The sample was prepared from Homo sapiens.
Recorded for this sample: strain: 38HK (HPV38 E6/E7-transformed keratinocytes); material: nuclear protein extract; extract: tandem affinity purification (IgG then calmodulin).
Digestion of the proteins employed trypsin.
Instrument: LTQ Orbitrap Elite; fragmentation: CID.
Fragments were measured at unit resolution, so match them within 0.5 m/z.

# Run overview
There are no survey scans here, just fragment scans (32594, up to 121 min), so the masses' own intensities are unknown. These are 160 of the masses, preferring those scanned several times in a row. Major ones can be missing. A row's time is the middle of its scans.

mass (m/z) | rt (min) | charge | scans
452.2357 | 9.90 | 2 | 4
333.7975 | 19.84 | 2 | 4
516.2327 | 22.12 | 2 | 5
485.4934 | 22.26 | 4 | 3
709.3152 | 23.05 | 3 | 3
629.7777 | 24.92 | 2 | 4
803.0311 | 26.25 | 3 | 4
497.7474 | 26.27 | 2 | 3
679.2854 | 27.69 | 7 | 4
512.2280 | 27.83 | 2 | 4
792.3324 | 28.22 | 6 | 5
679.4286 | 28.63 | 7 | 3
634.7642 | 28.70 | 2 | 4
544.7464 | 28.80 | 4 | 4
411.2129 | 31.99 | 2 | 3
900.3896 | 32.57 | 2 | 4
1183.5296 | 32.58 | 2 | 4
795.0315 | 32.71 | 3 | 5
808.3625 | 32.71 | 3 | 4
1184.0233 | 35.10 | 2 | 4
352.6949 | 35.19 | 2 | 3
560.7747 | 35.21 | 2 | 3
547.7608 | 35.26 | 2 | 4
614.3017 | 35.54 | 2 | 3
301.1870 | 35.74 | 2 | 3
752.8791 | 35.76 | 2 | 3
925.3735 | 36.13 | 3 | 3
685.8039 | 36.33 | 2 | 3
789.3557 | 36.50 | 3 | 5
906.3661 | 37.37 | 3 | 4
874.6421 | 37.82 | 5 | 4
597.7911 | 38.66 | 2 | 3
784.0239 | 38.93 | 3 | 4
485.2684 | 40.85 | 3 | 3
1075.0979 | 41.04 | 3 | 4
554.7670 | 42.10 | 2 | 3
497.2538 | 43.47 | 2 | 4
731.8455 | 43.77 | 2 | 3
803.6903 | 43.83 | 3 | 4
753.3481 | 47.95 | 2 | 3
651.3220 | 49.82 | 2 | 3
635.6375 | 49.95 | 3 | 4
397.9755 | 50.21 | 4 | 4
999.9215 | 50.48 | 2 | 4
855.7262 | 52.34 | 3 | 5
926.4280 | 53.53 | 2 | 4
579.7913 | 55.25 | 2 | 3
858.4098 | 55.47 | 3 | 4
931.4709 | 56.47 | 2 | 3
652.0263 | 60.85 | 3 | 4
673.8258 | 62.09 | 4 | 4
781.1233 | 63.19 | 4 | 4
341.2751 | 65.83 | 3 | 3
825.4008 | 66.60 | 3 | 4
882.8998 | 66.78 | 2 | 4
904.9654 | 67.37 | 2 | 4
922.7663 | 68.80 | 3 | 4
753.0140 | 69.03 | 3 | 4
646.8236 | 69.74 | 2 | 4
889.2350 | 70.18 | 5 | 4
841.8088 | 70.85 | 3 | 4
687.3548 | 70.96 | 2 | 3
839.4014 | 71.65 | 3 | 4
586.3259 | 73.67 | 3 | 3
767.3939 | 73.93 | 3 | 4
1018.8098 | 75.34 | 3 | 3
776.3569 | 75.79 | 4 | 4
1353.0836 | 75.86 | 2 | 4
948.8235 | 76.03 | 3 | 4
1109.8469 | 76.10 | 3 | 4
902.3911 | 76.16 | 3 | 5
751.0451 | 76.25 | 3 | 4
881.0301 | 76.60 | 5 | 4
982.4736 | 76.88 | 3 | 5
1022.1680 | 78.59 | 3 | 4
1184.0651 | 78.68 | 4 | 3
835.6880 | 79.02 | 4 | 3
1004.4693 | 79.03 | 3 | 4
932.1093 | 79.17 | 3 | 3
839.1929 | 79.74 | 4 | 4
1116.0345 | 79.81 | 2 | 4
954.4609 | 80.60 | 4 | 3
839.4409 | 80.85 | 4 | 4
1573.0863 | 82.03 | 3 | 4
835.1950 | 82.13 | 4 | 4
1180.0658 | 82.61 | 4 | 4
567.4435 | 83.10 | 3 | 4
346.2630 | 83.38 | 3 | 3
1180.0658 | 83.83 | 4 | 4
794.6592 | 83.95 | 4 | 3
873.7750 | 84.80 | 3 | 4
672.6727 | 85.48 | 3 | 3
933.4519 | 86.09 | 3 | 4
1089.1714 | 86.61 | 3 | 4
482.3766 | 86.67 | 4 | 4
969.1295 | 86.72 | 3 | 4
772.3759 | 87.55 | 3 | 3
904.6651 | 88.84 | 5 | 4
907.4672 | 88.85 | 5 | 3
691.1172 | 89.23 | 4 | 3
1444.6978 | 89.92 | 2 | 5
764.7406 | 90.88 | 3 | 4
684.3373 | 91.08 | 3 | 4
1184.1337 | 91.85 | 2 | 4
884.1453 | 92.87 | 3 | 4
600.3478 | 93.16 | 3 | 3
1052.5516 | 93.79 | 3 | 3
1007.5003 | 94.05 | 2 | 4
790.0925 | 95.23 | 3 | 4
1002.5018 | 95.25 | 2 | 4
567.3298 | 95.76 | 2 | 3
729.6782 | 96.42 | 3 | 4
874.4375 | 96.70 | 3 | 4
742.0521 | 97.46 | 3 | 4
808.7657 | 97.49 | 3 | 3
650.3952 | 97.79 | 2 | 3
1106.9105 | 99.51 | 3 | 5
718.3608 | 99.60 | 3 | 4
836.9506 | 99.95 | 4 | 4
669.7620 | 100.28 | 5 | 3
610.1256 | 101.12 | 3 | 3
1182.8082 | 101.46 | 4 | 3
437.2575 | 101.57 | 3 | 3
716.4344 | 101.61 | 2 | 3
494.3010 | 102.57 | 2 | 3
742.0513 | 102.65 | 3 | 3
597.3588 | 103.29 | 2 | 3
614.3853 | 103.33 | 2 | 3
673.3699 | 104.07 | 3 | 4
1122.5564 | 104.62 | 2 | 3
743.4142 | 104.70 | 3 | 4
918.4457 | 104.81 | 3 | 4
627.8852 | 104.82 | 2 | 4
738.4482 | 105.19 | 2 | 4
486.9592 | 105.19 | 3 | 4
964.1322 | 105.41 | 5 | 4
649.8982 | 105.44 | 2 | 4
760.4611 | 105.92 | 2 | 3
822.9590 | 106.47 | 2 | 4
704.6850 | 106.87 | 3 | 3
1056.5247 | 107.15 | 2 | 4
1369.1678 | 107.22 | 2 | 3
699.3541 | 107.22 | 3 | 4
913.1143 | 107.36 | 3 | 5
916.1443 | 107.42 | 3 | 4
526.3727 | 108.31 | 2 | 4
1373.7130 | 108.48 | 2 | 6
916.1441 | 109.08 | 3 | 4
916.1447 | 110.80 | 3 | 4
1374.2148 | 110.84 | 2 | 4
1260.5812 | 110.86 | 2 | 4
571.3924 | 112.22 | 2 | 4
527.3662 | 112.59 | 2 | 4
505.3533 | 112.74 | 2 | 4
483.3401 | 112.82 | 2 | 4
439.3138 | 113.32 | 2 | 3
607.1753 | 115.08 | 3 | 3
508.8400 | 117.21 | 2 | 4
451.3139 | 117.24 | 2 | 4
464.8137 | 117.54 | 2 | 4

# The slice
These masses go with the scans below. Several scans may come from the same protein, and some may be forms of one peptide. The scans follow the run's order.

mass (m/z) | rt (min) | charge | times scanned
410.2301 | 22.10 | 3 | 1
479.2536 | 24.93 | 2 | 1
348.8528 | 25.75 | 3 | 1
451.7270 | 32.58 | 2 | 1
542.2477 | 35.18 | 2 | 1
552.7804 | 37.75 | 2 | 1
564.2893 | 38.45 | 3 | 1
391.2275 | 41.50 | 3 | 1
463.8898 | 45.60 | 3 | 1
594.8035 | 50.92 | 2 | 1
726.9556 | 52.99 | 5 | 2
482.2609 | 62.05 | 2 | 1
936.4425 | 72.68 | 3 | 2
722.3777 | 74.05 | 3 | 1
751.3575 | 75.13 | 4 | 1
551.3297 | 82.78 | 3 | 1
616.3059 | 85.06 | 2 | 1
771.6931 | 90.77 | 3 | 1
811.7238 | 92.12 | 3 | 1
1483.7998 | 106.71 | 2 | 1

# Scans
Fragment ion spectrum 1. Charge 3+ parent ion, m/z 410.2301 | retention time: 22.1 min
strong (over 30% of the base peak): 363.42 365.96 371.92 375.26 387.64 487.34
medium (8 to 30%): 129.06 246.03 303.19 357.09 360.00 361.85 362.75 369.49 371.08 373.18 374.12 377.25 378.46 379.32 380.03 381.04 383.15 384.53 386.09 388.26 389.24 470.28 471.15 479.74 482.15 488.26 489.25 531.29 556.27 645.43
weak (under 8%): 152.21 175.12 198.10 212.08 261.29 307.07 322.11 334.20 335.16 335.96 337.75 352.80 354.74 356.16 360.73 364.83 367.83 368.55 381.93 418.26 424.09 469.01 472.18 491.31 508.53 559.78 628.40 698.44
Annotation: 129.06: a1 or y1-H2O | 303.19: y2 | 371.92: y6++ | 418.26: y3 | 487.34: b5 | 488.26: b5 M+1 | 531.29: y4 | 645.43: y5 | 698.44: b7
Putative peptide: RTASAPNLDRK, 98%
Protein: a variant or close relative of Liprin-beta-1 (PPFIBP1, Q86W92)

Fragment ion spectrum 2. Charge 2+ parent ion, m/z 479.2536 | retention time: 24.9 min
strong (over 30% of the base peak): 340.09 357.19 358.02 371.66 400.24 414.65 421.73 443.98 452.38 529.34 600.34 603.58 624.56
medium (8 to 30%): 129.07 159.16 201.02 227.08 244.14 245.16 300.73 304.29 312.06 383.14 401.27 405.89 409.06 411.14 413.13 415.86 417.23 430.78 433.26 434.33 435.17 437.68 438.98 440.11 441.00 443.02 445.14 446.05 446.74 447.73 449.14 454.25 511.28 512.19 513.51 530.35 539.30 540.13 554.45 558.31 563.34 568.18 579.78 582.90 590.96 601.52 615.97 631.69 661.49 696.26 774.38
Annotation: 129.07: y1-H2O | 227.08: b2-NH3 or y2-NH3 | 244.14: b2 or y2 | 357.19: y3 | 696.26: b7-H2O or y7-H2O
Putative peptide: KDGDQGLPK, 70%
Protein: FAST kinase domain-containing protein 3, mitochondrial (FASTKD3, Q14CZ7), if the peptide is right

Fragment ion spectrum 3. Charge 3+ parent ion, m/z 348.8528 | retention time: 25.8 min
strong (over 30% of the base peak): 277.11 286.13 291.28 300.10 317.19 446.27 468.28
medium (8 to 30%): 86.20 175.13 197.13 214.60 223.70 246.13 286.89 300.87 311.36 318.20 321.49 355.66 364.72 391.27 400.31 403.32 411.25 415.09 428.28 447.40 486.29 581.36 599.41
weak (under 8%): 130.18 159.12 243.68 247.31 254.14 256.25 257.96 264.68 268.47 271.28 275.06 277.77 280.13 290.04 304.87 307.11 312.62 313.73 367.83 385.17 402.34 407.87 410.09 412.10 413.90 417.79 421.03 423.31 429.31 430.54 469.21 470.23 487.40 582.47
Annotation: 86.20: imm. L/I | 175.13: y1 | 223.70: y4++ | 243.68: b4++ | 246.13: y2 | 280.13: y5++ | 286.13: b2 | 291.28: b5-H2O++ | 300.10: b5++ | 317.19: y3 | 355.66: b6-H2O++ | 364.72: b6++ | 391.27: b7-H2O++ | 400.31: b7++ | 415.09: b3 | 446.27: y4 | 447.40: y4 M+1 | 486.29: b4 | 599.41: b5
Putative peptide: EREALEAAR, 99%
Protein: Unconventional myosin-IXb (MYO9B, Q13459)

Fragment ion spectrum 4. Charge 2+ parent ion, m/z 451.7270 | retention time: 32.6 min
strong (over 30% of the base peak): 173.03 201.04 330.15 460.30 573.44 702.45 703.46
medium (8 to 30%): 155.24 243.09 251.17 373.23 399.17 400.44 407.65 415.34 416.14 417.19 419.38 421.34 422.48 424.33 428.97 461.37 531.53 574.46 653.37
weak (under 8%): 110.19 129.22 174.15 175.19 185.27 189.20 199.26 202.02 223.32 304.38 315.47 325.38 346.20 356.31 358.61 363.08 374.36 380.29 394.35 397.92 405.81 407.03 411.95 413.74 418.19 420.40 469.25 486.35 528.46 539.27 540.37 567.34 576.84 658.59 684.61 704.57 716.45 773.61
Annotation: 129.22: y1-H2O | 173.03: a2 | 201.04: b2 | 330.15: b3 | 346.20: y3-NH3 | 460.30: y4 | 461.37: y4 M+1 | 540.37: b5 | 573.44: y5 | 574.46: y5 M+1 | 702.45: y6 | 703.46: y6 M+1
Putative peptide: AEELPSEK, 98%
Protein: Cytoplasmic 60S subunit biogenesis factor ZNF622 (ZNF622, Q969S3)

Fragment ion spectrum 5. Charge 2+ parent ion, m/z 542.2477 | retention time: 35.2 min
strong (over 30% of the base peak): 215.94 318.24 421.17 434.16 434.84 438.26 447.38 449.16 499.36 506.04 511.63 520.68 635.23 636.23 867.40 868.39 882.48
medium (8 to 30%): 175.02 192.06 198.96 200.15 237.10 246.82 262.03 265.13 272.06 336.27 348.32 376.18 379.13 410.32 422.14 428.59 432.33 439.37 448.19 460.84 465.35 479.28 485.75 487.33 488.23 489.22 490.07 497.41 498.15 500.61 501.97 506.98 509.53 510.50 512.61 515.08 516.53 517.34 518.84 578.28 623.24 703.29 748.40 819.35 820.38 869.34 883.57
Annotation: 175.02: y1 | 237.10: a2 | 265.13: b2 | 272.06: y2-H2O | 318.24: y5++ or b3-H2O | 336.27: b3 | 410.32: y7++ | 449.16: b4 | 460.84: y8++ | 506.04: b5 | 578.28: y4 | 635.23: y5 | 636.23: y5 M+1 | 748.40: y6 | 819.35: y7
Putative peptide: YTAIGC(cam)QDR, 99%
Protein: Mitogen-activated protein kinase-binding protein 1 (MAPKBP1, O60336)

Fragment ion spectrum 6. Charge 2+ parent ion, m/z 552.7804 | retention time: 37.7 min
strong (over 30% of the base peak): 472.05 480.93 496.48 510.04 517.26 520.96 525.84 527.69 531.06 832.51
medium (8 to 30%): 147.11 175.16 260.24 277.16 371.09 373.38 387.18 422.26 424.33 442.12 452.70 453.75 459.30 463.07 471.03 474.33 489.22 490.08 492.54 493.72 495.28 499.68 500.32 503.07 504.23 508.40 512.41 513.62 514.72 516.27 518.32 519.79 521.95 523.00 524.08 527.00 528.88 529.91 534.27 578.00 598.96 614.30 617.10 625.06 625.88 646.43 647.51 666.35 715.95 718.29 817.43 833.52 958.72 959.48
Annotation: 147.11: y1 | 260.24: y2 | 373.38: y3 | 442.12: b5-NH3 | 459.30: b5 | 474.33: y4 | 480.93: y9++ | 531.06: y5 | 614.30: b7-NH3 | 646.43: y6 | 832.51: y8 | 833.52: y8 M+1
Putative peptide: GSQGEDGTLIK, 99%
Protein: Mitogen-activated protein kinase-binding protein 1 (MAPKBP1, O60336)

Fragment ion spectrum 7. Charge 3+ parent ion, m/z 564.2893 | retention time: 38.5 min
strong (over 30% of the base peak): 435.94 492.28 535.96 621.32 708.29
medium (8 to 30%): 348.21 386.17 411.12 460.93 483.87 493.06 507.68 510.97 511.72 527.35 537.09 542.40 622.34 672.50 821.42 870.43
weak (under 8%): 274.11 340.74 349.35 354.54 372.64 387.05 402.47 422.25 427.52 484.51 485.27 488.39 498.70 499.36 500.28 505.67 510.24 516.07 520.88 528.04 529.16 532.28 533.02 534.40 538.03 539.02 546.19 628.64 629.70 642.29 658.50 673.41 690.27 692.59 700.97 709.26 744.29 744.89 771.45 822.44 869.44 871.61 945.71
Annotation: 348.21: y4 | 386.17: b6++ | 411.12: y9++ | 435.94: b7++ | 460.93: y10++ | 492.28: b8++ | 535.96: b9++ | 621.32: y7 | 622.34: y7 M+1 | 672.50: b12++ | 700.97: b13++ | 708.29: y8 | 709.26: y8 M+1 | 771.45: b6 | 821.42: y9 | 822.44: y9 M+1 | 870.43: b7 | 871.61: b7 M+1
Putative peptide: RVNQC(cam)IVISGESGSGK, 99%
Protein: Unconventional myosin-IXb (MYO9B, Q13459)

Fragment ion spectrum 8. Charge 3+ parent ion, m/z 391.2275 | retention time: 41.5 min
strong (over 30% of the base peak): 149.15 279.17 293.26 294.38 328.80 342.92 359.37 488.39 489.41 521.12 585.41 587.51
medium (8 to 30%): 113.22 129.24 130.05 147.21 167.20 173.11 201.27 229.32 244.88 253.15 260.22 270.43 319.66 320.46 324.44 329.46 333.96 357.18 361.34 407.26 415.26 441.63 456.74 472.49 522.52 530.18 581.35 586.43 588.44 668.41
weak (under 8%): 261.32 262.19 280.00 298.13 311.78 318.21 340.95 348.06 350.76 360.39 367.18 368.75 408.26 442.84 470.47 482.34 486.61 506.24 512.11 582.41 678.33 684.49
Annotation: 244.88: y4++ | 293.26: b5++ | 294.38: y5++ | 333.96: b6-H2O++ | 342.92: b6++ | 350.76: y6++ | 357.18: b3 | 470.47: y4-H2O | 488.39: y4 | 489.41: y4 M+1 | 522.52: y9++ | 585.41: b5 | 586.43: b5 M+1 | 587.51: y5 | 588.44: y5 M+1 | 684.49: b6
Putative peptide: QIDDIVTLVR, 95%
Protein: Dynein axonemal heavy chain 7 (DNAH7, Q8WXX0)

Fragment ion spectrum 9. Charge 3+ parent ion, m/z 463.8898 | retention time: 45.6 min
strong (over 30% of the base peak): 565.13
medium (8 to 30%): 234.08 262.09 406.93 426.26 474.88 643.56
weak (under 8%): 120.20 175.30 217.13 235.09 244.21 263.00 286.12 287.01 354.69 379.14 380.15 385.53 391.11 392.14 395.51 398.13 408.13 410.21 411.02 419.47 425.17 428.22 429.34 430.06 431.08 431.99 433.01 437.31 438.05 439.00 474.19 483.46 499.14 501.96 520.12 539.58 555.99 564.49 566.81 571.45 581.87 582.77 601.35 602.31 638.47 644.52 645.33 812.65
Annotation: 234.08: a2 | 262.09: b2 | 286.12: y5++ | 419.47: y7++ | 425.17: b3 | 426.26: y10+++ | 483.46: y8++ | 565.13: y9++ | 571.45: y5 | 638.47: y10++
Putative peptide: NFYQEHPDLAR, 98%
Protein: Probable ATP-dependent RNA helicase DDX5 (DDX5, P17844)

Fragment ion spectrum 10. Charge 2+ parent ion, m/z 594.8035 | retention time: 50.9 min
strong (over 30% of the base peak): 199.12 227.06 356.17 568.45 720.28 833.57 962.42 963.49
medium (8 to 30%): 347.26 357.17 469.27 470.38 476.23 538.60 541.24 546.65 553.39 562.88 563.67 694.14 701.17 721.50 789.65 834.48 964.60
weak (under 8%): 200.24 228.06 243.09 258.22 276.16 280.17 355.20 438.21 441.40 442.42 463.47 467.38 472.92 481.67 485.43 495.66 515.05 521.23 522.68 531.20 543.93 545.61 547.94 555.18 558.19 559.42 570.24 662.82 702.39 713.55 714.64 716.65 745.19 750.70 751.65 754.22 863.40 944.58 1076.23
Annotation: 199.12: a2 | 227.06: b2 | 258.22: y2-H2O | 276.16: y2 | 347.26: y3 | 356.17: b3 | 469.27: b4 | 476.23: y4 | 481.67: y8++ | 538.60: y9++ | 720.28: y6 | 833.57: y7 | 834.48: y7 M+1 | 962.42: y8 | 963.49: y8 M+1
Putative peptide: IIEIEDEAEK, 99%
Protein: Tripartite motif-containing protein 29 (TRIM29, Q14134)

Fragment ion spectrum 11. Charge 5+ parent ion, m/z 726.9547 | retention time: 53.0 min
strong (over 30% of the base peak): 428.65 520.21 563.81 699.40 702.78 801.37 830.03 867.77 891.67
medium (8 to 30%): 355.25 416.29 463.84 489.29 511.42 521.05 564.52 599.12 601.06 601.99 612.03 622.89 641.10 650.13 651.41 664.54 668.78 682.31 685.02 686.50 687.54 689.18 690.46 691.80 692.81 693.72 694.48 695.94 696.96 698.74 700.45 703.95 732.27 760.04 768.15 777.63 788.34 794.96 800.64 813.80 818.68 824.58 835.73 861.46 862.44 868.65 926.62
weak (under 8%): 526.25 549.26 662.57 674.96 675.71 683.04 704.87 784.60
Annotation: no assignments
Putative peptide: unidentified

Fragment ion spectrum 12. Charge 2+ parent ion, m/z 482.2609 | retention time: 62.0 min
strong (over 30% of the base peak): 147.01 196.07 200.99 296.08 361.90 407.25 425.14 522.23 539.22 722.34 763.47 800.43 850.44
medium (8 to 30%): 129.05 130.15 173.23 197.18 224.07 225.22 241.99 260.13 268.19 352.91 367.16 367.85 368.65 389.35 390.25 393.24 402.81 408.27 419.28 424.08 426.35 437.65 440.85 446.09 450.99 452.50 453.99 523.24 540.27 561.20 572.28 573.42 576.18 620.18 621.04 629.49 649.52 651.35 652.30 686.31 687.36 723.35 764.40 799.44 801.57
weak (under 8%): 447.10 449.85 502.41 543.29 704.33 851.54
Annotation: 129.05: y1-H2O | 147.01: y1 | 224.07: b2-H2O | 241.99: b2 | 260.13: y2 | 296.08: b3-NH3 | 361.90: y6++ | 390.25: y3-NH3 | 407.25: y3 | 408.27: y3 M+1 | 425.14: b4-NH3 | 522.23: y4 | 523.24: y4 M+1 | 539.22: b5-H2O | 540.27: b5-H2O M+1 | 651.35: y5 | 652.30: y5 M+1 | 686.31: b6-H2O | 722.34: y6 | 723.35: y6 M+1 | 799.44: b7-H2O
Putative peptide: QLAEDFLK, 95%
Protein: Probable ATP-dependent RNA helicase DDX5 (DDX5, P17844)

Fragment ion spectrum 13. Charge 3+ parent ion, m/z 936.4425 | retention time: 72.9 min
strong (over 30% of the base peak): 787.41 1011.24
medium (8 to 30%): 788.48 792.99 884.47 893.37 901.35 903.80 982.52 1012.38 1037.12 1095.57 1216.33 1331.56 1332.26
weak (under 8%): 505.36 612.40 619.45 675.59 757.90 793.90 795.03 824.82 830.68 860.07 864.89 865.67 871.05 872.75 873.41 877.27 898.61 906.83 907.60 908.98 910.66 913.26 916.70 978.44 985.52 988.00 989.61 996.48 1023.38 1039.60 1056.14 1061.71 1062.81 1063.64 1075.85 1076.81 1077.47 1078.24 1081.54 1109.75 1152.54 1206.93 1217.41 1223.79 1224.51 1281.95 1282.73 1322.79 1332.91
Annotation: 505.36: y4 | 619.45: y5 | 787.41: y7 | 788.48: y7 M+1 | 792.99: b14++ | 985.52: b8 | 1011.24: b17++ | 1063.64: y9 | 1216.33: b21++ | 1331.56: b23++
Putative peptide: (carb)-AYHEQLTVAEITNAC(cam)FEPANQMVK, 70%
Protein: Tubulin alpha-1C chain (TUBA1C, Q9BQE3), if the peptide is right

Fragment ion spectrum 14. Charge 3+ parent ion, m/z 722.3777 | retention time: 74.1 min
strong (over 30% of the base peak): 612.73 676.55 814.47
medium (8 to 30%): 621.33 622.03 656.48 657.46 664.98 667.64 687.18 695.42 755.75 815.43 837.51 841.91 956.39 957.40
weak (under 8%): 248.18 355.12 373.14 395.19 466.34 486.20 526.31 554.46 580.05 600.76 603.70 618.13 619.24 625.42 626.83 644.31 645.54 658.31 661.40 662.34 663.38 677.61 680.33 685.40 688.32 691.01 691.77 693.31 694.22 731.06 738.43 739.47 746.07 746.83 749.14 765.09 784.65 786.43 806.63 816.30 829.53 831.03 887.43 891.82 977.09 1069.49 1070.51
Annotation: 625.42: b6 | 626.83: b12++ | 656.48: y6 | 657.46: y6 M+1 | 664.98: y13++ | 667.64: b13-H2O++ | 676.55: b13++ | 738.43: b7 | 755.75: b15++ | 806.63: y16++ | 814.47: y8 | 815.43: y8 M+1 | 837.51: b8
Putative peptide: DHTSLALVQN(deam)GDVSAPSAILR, 80%
Protein: Ankyrin repeat domain-containing protein 40 (ANKRD40, Q6AI12), if the peptide is right

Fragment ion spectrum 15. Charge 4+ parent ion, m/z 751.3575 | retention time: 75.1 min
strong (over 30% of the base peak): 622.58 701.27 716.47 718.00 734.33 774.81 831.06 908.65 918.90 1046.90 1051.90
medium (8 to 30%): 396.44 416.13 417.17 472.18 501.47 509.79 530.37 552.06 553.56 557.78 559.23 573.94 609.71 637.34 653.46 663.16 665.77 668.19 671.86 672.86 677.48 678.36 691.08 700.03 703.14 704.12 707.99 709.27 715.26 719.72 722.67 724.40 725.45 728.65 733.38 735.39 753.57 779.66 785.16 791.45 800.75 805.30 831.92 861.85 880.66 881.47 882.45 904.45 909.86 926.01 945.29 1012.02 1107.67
Annotation: 501.47: b8++ | 557.78: b9++ | 622.58: b10++ | 653.46: y12++ | 671.86: b11++ | 718.00: y13++ | 725.45: b6-H2O | 728.65: b12++ | 774.81: y14++ | 785.16: b13++ | 791.45: y6 | 831.06: y15++ | 880.66: y16++
Putative peptide: TRDIQEEELEVLLEEEAAGGDEDREK, 90%
Protein: Unconventional myosin-IXb (MYO9B, Q13459)

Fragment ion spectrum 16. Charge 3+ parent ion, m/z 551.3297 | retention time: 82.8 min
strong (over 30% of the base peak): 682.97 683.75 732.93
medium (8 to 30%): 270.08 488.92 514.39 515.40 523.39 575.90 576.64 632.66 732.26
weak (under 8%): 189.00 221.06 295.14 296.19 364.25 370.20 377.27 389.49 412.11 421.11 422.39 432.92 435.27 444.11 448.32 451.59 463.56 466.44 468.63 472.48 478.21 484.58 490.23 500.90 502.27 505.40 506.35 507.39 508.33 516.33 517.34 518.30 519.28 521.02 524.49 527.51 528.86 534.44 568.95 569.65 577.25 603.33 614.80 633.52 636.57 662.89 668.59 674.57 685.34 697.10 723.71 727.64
Annotation: no assignments
Putative peptide: no confident match

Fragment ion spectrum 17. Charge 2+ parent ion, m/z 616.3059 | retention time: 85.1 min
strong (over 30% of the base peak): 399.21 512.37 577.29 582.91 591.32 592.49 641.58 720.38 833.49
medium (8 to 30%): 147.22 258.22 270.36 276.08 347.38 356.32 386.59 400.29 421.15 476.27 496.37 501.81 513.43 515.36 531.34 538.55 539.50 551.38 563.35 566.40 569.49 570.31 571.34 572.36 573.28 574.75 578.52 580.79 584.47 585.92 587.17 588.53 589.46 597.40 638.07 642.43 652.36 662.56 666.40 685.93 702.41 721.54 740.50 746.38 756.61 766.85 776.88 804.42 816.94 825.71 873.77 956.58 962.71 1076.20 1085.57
Compared with scan 10, the neutral mass is about 43.00 Da heavier. The peaks in common include that scan's y2, y3, y4, y6, y7, y8 and y9++. Shifted by that mass: that scan's b2 to 270.36, b3 to 399.21, b4 to 512.37.
Annotation: 147.22: y1 | 258.22: y2-H2O | 270.36: b2 | 276.08: y2 | 347.38: y3 | 399.21: b3 | 400.29: b3 M+1 | 476.27: y4 | 512.37: b4 | 513.43: b4 M+1 | 538.55: y9++ | 591.32: y5 | 641.58: b5 | 642.43: b5 M+1 | 702.41: y6-H2O | 720.38: y6 | 721.54: y6 M+1 | 756.61: b6 | 833.49: y7 | 956.58: b8 | 962.71: y8 | 1085.57: b9
Putative peptide: (carb)-IIEIEDEAEK, 90%
Protein: Tripartite motif-containing protein 29 (TRIM29, Q14134)

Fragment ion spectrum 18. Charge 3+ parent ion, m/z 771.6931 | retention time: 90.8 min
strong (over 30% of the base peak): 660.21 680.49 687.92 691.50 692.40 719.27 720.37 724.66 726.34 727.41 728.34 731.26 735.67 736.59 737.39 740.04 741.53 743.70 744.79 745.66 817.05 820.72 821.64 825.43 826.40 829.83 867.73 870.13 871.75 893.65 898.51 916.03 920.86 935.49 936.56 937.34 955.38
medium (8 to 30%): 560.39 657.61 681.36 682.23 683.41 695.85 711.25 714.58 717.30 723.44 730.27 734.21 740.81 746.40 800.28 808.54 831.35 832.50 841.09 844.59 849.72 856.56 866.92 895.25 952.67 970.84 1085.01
Annotation: 744.79: b12++ | 800.28: b6-NH3 | 817.05: b14++ | 825.43: y8 | 826.40: y8 M+1 | 898.51: b15++
Putative peptide: EQVC(cam)NWLMEQGLGSYLNSGK, 90%
Protein: Liprin-beta-1 (PPFIBP1, Q86W92)

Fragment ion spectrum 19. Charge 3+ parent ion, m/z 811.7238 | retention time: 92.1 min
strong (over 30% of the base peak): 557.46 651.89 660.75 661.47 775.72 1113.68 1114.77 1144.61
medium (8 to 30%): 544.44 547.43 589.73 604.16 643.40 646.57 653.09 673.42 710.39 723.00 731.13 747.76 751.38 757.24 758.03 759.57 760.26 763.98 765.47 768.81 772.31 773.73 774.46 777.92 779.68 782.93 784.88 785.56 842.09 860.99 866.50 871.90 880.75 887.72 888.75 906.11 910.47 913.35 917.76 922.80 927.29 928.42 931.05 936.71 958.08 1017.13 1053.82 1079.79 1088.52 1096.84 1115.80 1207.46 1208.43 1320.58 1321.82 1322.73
Annotation: 544.44: y5 | 557.46: y10++ | 651.89: b11-H2O++ | 660.75: b11++ | 673.42: y6 | 751.38: y13++ | 774.46: y7 | 1053.82: y18++ | 1113.68: y10 | 1114.77: y10 M+1 | 1207.46: b10 | 1208.43: b10 M+1 | 1320.58: b11
Putative peptide: QQADFDDLC(cam)NLPELTEGNLLK, 90%
Protein: Unconventional myosin-IXb (MYO9B, Q13459)

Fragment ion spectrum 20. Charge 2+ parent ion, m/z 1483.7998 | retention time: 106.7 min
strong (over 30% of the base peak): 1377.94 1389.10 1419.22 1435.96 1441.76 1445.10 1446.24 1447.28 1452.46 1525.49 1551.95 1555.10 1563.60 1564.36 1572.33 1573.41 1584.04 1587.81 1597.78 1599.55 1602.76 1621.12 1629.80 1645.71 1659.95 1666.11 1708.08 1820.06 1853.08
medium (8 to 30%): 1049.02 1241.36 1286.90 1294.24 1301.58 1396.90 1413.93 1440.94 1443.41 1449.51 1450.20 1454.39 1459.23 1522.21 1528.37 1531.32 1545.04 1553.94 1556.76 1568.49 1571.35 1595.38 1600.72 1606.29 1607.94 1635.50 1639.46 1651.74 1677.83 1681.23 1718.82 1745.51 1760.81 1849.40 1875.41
Annotation: no assignments
Putative peptide: unassigned

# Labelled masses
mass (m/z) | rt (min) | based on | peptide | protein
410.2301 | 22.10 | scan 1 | RTASAPNLDRK | a variant or close relative of PPFIBP1
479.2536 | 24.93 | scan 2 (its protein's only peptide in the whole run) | KDGDQGLPK (uncertain) | FASTKD3, if the peptide is right (rests on one peptide)
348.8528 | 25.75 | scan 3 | EREALEAAR | MYO9B
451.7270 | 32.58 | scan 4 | AEELPSEK | ZNF622
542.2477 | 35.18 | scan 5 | YTAIGC(cam)QDR | MAPKBP1
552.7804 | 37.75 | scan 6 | GSQGEDGTLIK | MAPKBP1
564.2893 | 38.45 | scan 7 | RVNQC(cam)IVISGESGSGK | MYO9B
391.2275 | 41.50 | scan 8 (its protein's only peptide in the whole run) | QIDDIVTLVR | DNAH7 (rests on one peptide)
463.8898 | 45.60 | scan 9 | NFYQEHPDLAR | DDX5
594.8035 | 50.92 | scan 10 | IIEIEDEAEK | TRIM29
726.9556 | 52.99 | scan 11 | unknown | -
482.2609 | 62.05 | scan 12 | QLAEDFLK | DDX5
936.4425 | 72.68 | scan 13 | (carb)-AYHEQLTVAEITNAC(cam)FEPANQMVK (uncertain) | TUBA1C, if the peptide is right
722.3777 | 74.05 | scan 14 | DHTSLALVQN(deam)GDVSAPSAILR (uncertain) | ANKRD40, if the peptide is right
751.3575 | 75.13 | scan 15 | TRDIQEEELEVLLEEEAAGGDEDREK | MYO9B
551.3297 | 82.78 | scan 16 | unknown | -
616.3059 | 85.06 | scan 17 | (carb)-IIEIEDEAEK | TRIM29
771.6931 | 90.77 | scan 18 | EQVC(cam)NWLMEQGLGSYLNSGK | PPFIBP1
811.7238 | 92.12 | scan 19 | QQADFDDLC(cam)NLPELTEGNLLK | MYO9B
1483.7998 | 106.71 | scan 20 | unknown | -

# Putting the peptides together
- Scans 1 and 18: 2 peptides of Liprin-beta-1 (PPFIBP1, Q86W92) or of its close relatives.
- Scans 3, 7, 15 and 19: 4 peptides of Unconventional myosin-IXb (MYO9B, Q13459). These scans cover residues 144-164, 230-245, 1058-1066 and 1938-1963 of its 2157 residues.
- Scans 5 and 6: 2 peptides of Mitogen-activated protein kinase-binding protein 1 (MAPKBP1, O60336). These scans cover residues 630-638 and 656-666 of its 1514 residues.
- Scans 9 and 12: 2 peptides of Probable ATP-dependent RNA helicase DDX5 (DDX5, P17844). These scans cover residues 57-67 and 288-295 of its 614 residues.